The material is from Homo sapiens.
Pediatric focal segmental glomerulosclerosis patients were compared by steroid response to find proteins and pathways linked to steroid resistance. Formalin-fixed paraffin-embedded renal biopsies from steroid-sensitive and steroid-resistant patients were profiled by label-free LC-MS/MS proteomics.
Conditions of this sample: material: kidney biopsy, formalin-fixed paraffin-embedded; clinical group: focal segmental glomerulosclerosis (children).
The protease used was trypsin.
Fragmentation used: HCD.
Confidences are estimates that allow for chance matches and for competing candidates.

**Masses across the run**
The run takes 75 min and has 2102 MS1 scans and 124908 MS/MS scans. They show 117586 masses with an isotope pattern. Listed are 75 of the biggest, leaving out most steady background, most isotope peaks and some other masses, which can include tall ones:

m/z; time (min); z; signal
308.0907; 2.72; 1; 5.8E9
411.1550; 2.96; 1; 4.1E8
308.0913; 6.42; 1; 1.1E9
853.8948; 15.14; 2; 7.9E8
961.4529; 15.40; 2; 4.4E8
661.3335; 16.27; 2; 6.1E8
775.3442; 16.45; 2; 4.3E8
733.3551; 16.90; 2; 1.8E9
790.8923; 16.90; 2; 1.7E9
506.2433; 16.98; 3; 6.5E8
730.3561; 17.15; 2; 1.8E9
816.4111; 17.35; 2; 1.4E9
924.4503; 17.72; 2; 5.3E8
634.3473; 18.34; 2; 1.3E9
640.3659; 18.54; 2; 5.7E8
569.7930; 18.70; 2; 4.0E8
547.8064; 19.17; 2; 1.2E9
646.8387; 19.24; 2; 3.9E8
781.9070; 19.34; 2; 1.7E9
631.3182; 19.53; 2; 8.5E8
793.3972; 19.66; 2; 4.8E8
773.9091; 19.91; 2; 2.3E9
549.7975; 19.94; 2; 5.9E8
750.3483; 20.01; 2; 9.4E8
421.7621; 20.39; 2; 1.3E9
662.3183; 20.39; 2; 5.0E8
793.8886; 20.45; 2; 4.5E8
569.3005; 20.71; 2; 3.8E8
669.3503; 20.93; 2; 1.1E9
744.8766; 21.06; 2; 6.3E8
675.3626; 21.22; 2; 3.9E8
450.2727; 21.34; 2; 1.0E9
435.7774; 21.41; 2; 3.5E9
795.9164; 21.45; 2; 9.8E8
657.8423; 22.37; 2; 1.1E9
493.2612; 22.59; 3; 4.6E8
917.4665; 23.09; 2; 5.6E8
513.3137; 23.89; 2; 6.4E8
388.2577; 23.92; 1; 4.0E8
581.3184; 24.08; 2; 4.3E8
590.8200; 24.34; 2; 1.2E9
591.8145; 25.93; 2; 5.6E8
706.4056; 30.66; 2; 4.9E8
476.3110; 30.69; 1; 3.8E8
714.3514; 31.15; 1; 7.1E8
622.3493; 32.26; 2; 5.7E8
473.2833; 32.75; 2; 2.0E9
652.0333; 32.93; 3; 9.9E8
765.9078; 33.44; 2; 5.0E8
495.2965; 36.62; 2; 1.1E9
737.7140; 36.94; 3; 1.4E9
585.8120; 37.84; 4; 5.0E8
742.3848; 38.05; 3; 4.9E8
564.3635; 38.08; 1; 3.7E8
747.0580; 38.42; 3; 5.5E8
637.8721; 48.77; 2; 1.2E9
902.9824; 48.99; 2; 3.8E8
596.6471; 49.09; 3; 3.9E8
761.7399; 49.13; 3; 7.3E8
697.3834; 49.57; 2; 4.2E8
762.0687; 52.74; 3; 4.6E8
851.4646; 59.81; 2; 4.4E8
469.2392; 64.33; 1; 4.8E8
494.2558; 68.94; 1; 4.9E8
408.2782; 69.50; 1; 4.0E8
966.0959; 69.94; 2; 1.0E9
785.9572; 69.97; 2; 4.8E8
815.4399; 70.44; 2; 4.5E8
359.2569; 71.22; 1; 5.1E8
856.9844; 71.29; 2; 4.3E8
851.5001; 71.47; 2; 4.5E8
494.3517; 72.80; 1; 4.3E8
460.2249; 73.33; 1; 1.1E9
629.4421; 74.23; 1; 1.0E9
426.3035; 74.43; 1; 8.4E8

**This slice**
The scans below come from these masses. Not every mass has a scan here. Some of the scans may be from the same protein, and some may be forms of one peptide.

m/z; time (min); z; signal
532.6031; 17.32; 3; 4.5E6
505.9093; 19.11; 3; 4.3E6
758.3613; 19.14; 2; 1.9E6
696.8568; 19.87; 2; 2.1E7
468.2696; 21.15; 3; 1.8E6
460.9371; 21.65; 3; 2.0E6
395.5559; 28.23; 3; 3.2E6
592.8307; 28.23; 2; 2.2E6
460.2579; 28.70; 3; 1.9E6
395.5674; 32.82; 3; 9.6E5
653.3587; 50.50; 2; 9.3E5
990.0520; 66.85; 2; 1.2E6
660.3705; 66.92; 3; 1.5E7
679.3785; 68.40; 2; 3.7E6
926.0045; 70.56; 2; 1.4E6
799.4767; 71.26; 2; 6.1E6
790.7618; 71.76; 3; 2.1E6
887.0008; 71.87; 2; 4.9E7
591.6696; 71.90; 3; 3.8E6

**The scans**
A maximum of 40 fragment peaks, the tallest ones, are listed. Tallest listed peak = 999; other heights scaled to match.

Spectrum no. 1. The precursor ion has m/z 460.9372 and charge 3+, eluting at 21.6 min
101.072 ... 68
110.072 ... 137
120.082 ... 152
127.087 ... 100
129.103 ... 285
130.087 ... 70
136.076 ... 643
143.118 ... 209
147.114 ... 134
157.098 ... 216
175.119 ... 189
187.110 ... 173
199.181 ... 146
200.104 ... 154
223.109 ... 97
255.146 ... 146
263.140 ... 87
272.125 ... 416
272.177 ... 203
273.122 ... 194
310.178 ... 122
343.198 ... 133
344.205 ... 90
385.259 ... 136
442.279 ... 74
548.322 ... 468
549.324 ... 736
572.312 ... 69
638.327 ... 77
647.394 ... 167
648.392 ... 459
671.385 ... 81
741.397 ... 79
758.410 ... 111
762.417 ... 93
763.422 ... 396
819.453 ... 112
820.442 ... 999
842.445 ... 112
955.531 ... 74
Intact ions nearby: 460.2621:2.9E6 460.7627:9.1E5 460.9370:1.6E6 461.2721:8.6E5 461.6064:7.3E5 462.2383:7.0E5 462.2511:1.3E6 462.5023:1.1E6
Putative peptide: ILAQITGTEH(cam)LK
P(correct): 0.35
Protein: PDZ and LIM domain protein 5 (PDLIM5, Q96HC4), if the peptide is right
Peak labels:
  101.072 immonium Q
  110.072 immonium H
  129.103 y(1)-H2O
  130.087 y(1)-NH3
  147.114 y(1)
  199.181 a(2)
  741.397 y(6)
  842.445 y(7)
  955.531 y(8)

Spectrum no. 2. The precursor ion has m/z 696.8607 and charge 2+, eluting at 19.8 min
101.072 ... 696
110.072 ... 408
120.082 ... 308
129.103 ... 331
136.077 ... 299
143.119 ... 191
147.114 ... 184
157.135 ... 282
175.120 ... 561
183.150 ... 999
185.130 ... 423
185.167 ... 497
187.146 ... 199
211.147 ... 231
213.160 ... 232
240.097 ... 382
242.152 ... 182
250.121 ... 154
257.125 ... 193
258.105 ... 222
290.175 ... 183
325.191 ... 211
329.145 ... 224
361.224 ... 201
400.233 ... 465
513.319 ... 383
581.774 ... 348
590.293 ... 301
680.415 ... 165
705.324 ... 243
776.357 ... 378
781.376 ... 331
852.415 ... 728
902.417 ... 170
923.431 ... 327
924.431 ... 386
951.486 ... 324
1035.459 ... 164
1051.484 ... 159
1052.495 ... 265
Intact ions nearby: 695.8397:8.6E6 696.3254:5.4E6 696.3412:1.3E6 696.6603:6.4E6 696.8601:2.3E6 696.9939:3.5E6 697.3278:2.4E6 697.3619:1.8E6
Putative peptide: IAEQVASFQEE(me)K
P(correct): 0.85
Protein: Catenin alpha-1 (CTNNA1, P35221)
Peak labels:
  101.072 immonium Q
  120.082 immonium F
  129.103 y(1)-H2O
  147.114 y(1)
  157.135 a(2)
  185.130 b(2)
  290.175 y(2)
  781.376 y(6)
  852.415 y(7)
  951.486 y(8)

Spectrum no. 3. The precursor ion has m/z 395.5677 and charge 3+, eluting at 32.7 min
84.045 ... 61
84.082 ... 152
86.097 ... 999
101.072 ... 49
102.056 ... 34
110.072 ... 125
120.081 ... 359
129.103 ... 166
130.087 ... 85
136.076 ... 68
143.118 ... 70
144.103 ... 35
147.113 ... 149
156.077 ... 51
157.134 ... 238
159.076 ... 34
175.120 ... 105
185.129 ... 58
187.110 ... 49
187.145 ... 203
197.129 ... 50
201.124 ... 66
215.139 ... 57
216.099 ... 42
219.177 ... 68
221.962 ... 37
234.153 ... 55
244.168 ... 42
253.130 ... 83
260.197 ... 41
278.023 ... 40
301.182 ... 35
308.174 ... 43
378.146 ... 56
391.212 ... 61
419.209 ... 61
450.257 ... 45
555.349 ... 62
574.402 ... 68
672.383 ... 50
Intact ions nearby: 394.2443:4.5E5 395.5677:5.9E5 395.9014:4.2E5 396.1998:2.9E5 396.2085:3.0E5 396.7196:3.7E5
Putative peptide: ALTGGIAH(cam)LFK
P(correct): 0.70
Protein: Dihydrolipoyl dehydrogenase, mitochondrial (DLD, P09622), if the peptide is right
Peak labels:
  84.082 immonium K-NH3
  86.097 immonium L/I
  110.072 immonium H
  120.081 immonium F
  129.103 y(1)-H2O
  130.087 y(1)-NH3
  147.113 y(1)
  157.134 a(2)
  159.076 internal-TG
  185.129 b(2)
  187.145 internal-LT-CO
  197.129 internal-LT-H2O
  215.139 internal-LT
  216.099 internal-TGG
  301.182 y(4)²⁺
  308.174 internal-H(cam)L
  450.257 y(8)²⁺
  672.383 y(5)

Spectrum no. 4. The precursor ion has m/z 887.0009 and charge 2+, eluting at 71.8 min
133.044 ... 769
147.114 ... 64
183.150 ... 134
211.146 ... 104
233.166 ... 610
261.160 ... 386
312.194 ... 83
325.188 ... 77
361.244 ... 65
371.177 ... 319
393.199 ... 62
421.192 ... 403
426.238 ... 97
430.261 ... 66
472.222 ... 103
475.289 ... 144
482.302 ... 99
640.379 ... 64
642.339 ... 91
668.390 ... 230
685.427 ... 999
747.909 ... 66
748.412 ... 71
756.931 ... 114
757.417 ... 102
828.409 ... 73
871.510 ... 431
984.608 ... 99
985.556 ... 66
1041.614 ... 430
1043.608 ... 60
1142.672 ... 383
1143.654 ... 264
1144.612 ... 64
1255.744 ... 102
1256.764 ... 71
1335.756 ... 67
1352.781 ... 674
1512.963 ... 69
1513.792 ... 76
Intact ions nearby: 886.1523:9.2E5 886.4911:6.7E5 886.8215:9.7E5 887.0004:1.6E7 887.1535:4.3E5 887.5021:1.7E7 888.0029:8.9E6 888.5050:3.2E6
Putative peptide: FIC(cam)PLTGLWPINTLK
P(correct): 0.99
Protein: Beta-2-glycoprotein 1 (APOH, P02749)
Peak labels:
  133.044 immonium C(cam)
  147.114 y(1)
  183.150 internal-PL-CO
  211.146 internal-PL
  233.166 a(2)
  261.160 b(2)
  312.194 internal-PLT
  325.188 internal-PIN
  361.244 y(3)
  371.177 internal-IC(cam)P
  393.199 a(3)
  421.192 b(3)
  426.238 internal-PINT
  472.222 internal-C(cam)PLT
  475.289 y(4)
  482.302 internal-PLTGL
  685.427 y(6)
  747.909 y(13)-H2O²⁺
  748.412 y(13)-NH3²⁺
  871.510 y(7)
  1041.614 y(9)
  1142.672 y(10)
  1255.744 y(11)
  1513.792 b(13)

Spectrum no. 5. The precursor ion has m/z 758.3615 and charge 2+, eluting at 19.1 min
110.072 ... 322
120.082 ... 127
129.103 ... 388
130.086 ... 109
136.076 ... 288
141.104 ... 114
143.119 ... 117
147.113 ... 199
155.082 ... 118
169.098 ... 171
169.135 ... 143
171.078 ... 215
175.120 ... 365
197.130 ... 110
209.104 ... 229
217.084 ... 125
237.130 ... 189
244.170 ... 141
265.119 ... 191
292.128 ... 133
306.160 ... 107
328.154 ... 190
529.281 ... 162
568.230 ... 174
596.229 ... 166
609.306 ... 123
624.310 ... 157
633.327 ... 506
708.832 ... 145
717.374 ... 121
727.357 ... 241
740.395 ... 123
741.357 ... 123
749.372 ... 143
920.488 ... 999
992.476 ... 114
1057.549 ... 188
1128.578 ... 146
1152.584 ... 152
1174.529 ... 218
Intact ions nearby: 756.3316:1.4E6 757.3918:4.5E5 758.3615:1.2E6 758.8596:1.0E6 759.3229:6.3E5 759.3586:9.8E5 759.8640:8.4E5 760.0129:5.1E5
Putative peptide: VC(triox)HAHPTLSEAFR
P(correct): 0.90
Protein: Dihydrolipoyl dehydrogenase, mitochondrial (DLD, P09622)
Peak labels:
  110.072 immonium H
  120.082 immonium F
  175.120 y(1)
  209.104 internal-HA
  217.084 internal-SE
  306.160 internal-AHP
  529.281 y(9)²⁺
  568.230 a(5)
  596.229 b(5)
  609.306 y(5)
  633.327 y(11)²⁺
  708.832 y(12)²⁺
  920.488 y(8)
  1057.549 y(9)
  1128.578 y(10)

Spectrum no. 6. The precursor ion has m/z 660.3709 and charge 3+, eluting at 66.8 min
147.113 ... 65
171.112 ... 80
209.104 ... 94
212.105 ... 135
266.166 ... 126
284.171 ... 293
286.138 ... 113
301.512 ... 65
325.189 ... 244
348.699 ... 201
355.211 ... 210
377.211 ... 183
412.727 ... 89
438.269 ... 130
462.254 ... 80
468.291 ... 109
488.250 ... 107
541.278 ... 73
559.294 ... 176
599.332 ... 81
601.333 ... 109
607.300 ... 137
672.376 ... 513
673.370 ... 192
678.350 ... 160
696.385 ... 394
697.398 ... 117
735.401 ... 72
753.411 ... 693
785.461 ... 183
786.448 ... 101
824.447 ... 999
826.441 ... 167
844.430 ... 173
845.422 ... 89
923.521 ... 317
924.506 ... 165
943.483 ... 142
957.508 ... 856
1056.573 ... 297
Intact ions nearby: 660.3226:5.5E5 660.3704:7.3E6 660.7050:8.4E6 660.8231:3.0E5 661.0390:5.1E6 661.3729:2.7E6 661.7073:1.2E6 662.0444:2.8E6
Putative peptide: IPNIYAIGDVVAGPMLAHK
P(correct): 0.95
Protein: Dihydrolipoyl dehydrogenase, mitochondrial (DLD, P09622)
Peak labels:
  147.113 y(1)
  171.112 internal-IG
  209.104 internal-AH
  212.105 internal-PN
  284.171 y(2)
  325.189 b(3)
  348.699 y(6)²⁺
  355.211 y(3)
  377.211 y(7)²⁺
  412.727 y(8)²⁺
  438.269 b(4)
  462.254 y(9)²⁺
  468.291 y(4)
  488.250 internal-PNIY
  559.294 internal-PNIYA
  599.332 y(5)
  601.333 b(5)
  672.376 b(6)
  696.385 y(6)
  753.411 y(7)
  785.461 b(7)
  824.447 y(8)
  923.521 y(9)
  924.506 y(18)-H2O²⁺
  957.508 b(9)
  1056.573 b(10)

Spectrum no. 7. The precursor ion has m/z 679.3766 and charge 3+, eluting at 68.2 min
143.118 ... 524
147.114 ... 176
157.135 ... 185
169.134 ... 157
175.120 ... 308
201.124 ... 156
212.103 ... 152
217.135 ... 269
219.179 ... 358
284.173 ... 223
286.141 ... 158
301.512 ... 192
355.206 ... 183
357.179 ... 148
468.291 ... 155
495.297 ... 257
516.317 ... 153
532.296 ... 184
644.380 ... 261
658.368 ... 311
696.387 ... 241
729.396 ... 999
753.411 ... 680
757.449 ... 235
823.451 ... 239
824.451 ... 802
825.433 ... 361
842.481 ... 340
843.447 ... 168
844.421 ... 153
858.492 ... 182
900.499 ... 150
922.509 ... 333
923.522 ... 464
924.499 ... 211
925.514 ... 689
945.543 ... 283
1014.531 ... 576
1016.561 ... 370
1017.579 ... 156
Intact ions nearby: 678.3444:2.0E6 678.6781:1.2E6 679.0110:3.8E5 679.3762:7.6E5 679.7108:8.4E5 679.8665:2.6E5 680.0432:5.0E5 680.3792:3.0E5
Relative to scan 6, this peptide measures about 57.02 Da heavier. The peaks in common include scan 6's y(1), y(2), y(3), y(4), y(6), y(7), y(8) and y(9). Shifted by that mass: scan 6's b(4) to 495.297, b(6) to 729.396, b(7) to 842.481, b(9) to 1014.531.
Putative peptide: (cam)-IPNIYAIGDVVAGPMLAHK
P(correct): 0.75
Protein: Dihydrolipoyl dehydrogenase, mitochondrial (DLD, P09622), if the peptide is right
Peak labels:
  143.118 a(1)
  147.114 y(1)
  212.103 internal-PN
  284.173 y(2)
  286.141 internal-IGD
  355.206 y(3)
  357.179 internal-AIGD
  468.291 y(4)
  495.297 b(4)
  658.368 b(5)
  696.387 y(6)
  729.396 b(6)
  753.411 y(7)
  824.451 y(8)
  842.481 b(7)
  923.522 y(9)
  924.499 y(18)-H2O²⁺
  1014.531 b(9)

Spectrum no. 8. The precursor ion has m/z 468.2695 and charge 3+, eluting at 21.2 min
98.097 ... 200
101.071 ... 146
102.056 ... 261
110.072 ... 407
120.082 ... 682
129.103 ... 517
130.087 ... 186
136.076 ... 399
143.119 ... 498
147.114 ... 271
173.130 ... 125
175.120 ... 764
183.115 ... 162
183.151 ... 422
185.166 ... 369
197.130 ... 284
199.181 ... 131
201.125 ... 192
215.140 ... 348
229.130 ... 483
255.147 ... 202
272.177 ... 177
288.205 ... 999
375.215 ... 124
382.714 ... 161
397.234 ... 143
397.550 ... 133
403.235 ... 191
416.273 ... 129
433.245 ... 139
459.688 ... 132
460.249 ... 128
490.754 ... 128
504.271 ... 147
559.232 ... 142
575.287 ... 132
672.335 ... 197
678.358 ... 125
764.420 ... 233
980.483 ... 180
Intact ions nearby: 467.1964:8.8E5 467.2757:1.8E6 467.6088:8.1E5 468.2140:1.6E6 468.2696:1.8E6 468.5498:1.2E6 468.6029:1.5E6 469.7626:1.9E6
Putative peptide: LVPIDTPNHLQR
P(correct): 0.90
Protein: E3 ubiquitin-protein ligase HECTD3 (HECTD3, Q5T447)
Peak labels:
  101.071 immonium Q
  110.072 immonium H
  175.120 y(1)
  185.166 a(2)
  382.714 y(6)²⁺
  397.550 y(10)³⁺
  490.754 y(8)²⁺
  764.420 y(6)

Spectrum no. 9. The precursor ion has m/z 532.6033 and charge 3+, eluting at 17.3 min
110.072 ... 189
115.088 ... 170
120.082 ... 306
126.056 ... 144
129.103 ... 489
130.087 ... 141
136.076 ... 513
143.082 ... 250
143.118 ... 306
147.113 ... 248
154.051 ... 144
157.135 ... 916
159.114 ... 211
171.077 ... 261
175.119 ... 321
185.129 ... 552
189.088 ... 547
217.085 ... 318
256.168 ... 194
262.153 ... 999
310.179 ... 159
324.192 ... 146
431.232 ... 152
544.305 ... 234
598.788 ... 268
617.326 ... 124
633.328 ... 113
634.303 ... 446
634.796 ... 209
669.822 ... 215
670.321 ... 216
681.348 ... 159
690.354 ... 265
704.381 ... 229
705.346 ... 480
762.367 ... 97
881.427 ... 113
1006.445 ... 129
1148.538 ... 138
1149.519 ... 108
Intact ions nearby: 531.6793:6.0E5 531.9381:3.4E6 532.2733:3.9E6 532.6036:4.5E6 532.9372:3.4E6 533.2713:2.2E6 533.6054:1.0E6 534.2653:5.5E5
Putative peptide: SEEQLKE(me)EGIEYK
P(correct): 0.15
Not ruled out: SEEQLKEE(me)GIEYK (confidence 0.15); SEEQLKEEGIE(me)YK (confidence 0.10)
Protein: Dihydrolipoyl dehydrogenase, mitochondrial (DLD, P09622), if the peptide is right
Peak labels, assuming the first:
  129.103 y(1)-H2O
  130.087 y(1)-NH3
  136.076 immonium Y
  147.113 y(1)
  189.088 a(2)
  217.085 b(2)
  310.179 y(2)
  617.326 y(10)-NH3²⁺
  634.796 b(11)-H2O²⁺
  681.348 y(11)-H2O²⁺
  690.354 y(11)²⁺
  881.427 y(7)

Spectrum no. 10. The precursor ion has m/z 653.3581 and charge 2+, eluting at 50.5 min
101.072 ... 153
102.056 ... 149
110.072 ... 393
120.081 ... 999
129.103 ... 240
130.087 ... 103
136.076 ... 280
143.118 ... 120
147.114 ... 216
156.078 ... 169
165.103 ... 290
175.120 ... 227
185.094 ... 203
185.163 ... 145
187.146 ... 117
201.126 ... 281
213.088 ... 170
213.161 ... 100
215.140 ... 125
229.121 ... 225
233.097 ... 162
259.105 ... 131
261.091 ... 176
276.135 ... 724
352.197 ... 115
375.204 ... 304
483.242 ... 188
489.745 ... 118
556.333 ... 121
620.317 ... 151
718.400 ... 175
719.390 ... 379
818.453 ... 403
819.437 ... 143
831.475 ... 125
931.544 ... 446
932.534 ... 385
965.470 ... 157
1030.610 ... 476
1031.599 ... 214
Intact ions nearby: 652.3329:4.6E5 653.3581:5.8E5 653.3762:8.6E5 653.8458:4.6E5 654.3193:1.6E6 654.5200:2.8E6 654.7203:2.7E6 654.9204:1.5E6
Putative peptide: EMITLETVLEK
P(correct): 0.99
Protein: V-type proton ATPase 116 kDa subunit a 4 (ATP6V0A4, Q9HBG4)
Peak labels:
  102.056 a(1)
  129.103 y(1)-H2O
  130.087 y(1)-NH3
  147.114 y(1)
  233.097 a(2)
  261.091 b(2)
  718.400 y(6)
  932.534 y(8)

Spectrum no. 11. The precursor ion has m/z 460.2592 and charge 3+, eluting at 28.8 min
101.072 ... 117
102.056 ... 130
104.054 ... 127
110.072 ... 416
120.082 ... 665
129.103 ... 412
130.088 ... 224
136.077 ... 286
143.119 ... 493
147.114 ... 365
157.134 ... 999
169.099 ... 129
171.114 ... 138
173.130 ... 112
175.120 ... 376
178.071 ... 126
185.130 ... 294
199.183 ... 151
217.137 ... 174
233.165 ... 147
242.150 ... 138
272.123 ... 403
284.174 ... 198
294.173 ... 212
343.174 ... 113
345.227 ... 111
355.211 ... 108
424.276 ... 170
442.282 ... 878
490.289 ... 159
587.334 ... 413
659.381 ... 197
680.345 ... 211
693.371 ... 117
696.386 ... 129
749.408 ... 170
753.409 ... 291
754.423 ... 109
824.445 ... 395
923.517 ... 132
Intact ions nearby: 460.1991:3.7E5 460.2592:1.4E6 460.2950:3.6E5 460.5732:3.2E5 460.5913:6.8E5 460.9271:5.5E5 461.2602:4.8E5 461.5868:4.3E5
Relative to scan 6, the neutral mass is about 600.34 Da lighter. Recurring here: scan 6's y(1), y(2), y(3), y(6), y(7), y(8) and y(9). Shifted by that mass: scan 6's b(7) to 185.130 (b(2) here).
Putative peptide: AIGDVVAGPMLAHK
P(correct): 0.99
Protein: Dihydrolipoyl dehydrogenase, mitochondrial (DLD, P09622)
Peak labels:
  104.054 immonium M
  110.072 immonium H
  129.103 y(1)-H2O
  130.088 y(1)-NH3
  147.114 y(1)
  157.134 a(2)
  185.130 b(2)
  242.150 b(3)
  272.123 internal-GDV
  284.174 y(2)
  355.211 y(3)
  696.386 y(6)
  753.409 y(7)
  824.445 y(8)
  923.517 y(9)

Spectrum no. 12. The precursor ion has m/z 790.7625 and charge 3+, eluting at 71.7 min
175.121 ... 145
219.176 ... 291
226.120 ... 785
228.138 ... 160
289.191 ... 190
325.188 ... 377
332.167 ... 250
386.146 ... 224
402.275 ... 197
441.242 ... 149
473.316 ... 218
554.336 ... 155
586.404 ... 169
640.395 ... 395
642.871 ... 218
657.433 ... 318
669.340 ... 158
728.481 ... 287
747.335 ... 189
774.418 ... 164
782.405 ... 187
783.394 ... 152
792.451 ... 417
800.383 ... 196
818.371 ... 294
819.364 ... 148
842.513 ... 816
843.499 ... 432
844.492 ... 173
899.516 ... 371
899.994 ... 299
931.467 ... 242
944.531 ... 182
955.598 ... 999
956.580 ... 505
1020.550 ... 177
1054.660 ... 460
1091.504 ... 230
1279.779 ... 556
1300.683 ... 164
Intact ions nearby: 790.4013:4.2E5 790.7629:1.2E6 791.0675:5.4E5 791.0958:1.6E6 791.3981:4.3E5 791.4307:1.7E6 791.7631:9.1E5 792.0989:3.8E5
Putative peptide: MSASQLEALC(cam)PQVINAALALAAK
P(correct): 0.99
Protein: Catenin alpha-1 (CTNNA1, P35221)
Peak labels:
  226.120 internal-PQ
  228.138 internal-QV
  289.191 y(3)
  325.188 internal-PQV
  402.275 y(4)
  473.316 y(5)
  586.404 y(6)
  640.395 y(13)²⁺
  657.433 y(7)
  728.481 y(8)
  747.335 b(7)
  818.371 b(8)
  842.513 y(9)
  931.467 b(9)
  955.598 y(10)
  1054.660 y(11)
  1091.504 b(10)
  1279.779 y(13)

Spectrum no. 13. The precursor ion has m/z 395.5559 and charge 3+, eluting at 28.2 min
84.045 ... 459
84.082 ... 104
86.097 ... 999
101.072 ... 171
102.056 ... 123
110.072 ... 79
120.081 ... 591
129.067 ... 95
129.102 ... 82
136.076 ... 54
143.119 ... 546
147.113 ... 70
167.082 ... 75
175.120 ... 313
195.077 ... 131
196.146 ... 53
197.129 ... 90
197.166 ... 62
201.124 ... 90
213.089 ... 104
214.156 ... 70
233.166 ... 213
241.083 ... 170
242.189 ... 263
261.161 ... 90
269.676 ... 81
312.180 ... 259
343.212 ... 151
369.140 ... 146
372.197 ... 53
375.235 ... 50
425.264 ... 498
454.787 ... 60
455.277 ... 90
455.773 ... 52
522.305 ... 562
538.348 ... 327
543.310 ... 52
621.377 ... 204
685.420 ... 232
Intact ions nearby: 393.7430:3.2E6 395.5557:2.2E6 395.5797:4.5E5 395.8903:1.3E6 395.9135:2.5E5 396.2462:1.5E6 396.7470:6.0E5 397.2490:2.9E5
Putative peptide: EEQIFLLHR
P(correct): 0.99
Protein: Parathyroid hormone/parathyroid hormone-related peptide receptor (PTH1R, Q03431)
Peak labels:
  84.045 immonium E-H2O
  86.097 immonium L/I
  101.072 immonium Q
  102.056 a(1)
  110.072 immonium H
  120.081 immonium F
  175.120 y(1)
  241.083 b(2)-H2O
  261.161 y(4)-NH3²⁺
  269.676 y(4)²⁺
  312.180 y(2)
  343.212 y(5)²⁺
  369.140 b(3)-H2O
  425.264 y(3)
  538.348 y(4)
  685.420 y(5)

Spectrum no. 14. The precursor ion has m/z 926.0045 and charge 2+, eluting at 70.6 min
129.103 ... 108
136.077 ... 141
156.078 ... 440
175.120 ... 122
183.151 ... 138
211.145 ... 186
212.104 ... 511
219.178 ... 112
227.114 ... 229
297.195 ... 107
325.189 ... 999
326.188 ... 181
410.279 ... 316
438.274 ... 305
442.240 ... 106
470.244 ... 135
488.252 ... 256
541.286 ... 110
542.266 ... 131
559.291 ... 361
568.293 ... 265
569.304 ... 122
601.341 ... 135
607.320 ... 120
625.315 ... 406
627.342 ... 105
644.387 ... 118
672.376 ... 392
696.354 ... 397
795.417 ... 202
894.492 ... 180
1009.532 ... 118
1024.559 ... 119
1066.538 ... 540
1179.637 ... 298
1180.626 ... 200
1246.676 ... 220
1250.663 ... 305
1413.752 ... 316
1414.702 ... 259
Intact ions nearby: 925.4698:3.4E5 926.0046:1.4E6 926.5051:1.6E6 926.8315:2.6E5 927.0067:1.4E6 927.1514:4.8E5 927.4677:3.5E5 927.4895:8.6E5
Compared with scan 6, the neutral mass is about 128.10 Da lighter. Recurring here: that scan's b(3), b(4), b(5) and b(6). Shifted by that mass: scan 6's y(2) to 156.078 (y(1) here), y(3) to 227.114 (y(2) here), y(6) to 568.293 (y(5) here), y(7) to 625.315 (y(6) here), y(8) to 696.354 (y(7) here).
Putative peptide: IPNIYAIGDVVAGPMLAH
P(correct): 0.99
Protein: Dihydrolipoyl dehydrogenase, mitochondrial (DLD, P09622)
Peak labels:
  136.077 immonium Y
  156.078 y(1)
  183.151 a(2)
  211.145 b(2)
  212.104 internal-PN
  227.114 y(2)
  297.195 a(3)
  325.189 b(3)
  410.279 a(4)
  438.274 b(4)
  488.252 internal-PNIY
  559.291 internal-PNIYA
  568.293 y(5)
  601.341 b(5)
  625.315 y(6)
  672.376 b(6)
  696.354 y(7)
  795.417 y(8)
  894.492 y(9)
  1009.532 y(10)
  1066.538 y(11)
  1179.637 y(12)
  1250.663 y(13)

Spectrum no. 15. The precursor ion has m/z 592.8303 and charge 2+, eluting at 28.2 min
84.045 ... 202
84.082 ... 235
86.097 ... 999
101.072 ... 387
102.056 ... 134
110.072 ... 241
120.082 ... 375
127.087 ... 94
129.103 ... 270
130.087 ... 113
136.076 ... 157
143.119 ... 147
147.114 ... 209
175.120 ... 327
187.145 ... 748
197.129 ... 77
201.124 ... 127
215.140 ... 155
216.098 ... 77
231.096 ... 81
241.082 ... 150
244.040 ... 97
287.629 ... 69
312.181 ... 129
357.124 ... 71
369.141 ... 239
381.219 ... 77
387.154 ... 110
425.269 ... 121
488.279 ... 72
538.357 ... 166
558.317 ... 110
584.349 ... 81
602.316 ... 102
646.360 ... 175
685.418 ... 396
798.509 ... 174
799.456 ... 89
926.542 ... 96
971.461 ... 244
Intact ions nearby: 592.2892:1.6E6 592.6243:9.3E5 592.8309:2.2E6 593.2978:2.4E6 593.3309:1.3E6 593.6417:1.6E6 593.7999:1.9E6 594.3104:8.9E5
The same neutral mass as scan 13, at another charge and at about the same time. The peaks in common include scan 13's y(1), y(2), y(3), y(4) and y(5).
Putative peptide: EEQIFLLHR
P(correct): 0.99
Protein: Parathyroid hormone/parathyroid hormone-related peptide receptor (PTH1R, Q03431)
Peak labels:
  84.045 immonium E-H2O
  86.097 immonium L/I
  101.072 immonium Q
  102.056 a(1)
  110.072 immonium H
  120.082 immonium F
  175.120 y(1)
  231.096 a(2)
  241.082 b(2)-H2O
  312.181 y(2)
  369.141 b(3)-H2O
  387.154 b(3)
  425.269 y(3)
  538.357 y(4)
  685.418 y(5)
  798.509 y(6)
  926.542 y(7)

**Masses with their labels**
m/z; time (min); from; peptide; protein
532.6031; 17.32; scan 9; SEEQLKE(me)EGIEYK (only a guess); DLD, if the peptide is right
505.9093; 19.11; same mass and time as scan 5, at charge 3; VC(triox)HAHPTLSEAFR; DLD
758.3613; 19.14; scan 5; VC(triox)HAHPTLSEAFR; DLD
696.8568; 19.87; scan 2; IAEQVASFQEE(me)K; CTNNA1
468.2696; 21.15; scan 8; LVPIDTPNHLQR; HECTD3
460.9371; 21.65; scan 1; ILAQITGTEH(cam)LK (only a guess); PDLIM5, if the peptide is right
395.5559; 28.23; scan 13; EEQIFLLHR; PTH1R
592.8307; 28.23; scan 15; EEQIFLLHR; PTH1R
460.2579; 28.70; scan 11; AIGDVVAGPMLAHK; DLD
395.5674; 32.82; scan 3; ALTGGIAH(cam)LFK (uncertain); DLD, if the peptide is right
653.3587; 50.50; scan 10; EMITLETVLEK; ATP6V0A4
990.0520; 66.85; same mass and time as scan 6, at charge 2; IPNIYAIGDVVAGPMLAHK; DLD
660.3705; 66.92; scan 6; IPNIYAIGDVVAGPMLAHK; DLD
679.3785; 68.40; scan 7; (cam)-IPNIYAIGDVVAGPMLAHK (uncertain); DLD, if the peptide is right
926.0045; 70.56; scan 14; IPNIYAIGDVVAGPMLAH; DLD
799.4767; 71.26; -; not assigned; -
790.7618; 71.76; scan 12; MSASQLEALC(cam)PQVINAALALAAK; CTNNA1
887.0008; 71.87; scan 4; FIC(cam)PLTGLWPINTLK; APOH
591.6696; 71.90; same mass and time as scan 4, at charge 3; FIC(cam)PLTGLWPINTLK; APOH

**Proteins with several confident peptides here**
- Scans 2 and 12: 2 peptides of Catenin alpha-1 (CTNNA1, P35221). These scans cover residues 452-474 and 684-695 of its 906 residues.
- Scans 5, 6, 11 and 14: 4 peptides of Dihydrolipoyl dehydrogenase, mitochondrial (DLD, P09622). These scans cover residues 347-365 and 483-495 of its 509 residues. Scans 3, 7 and 9 may belong here too.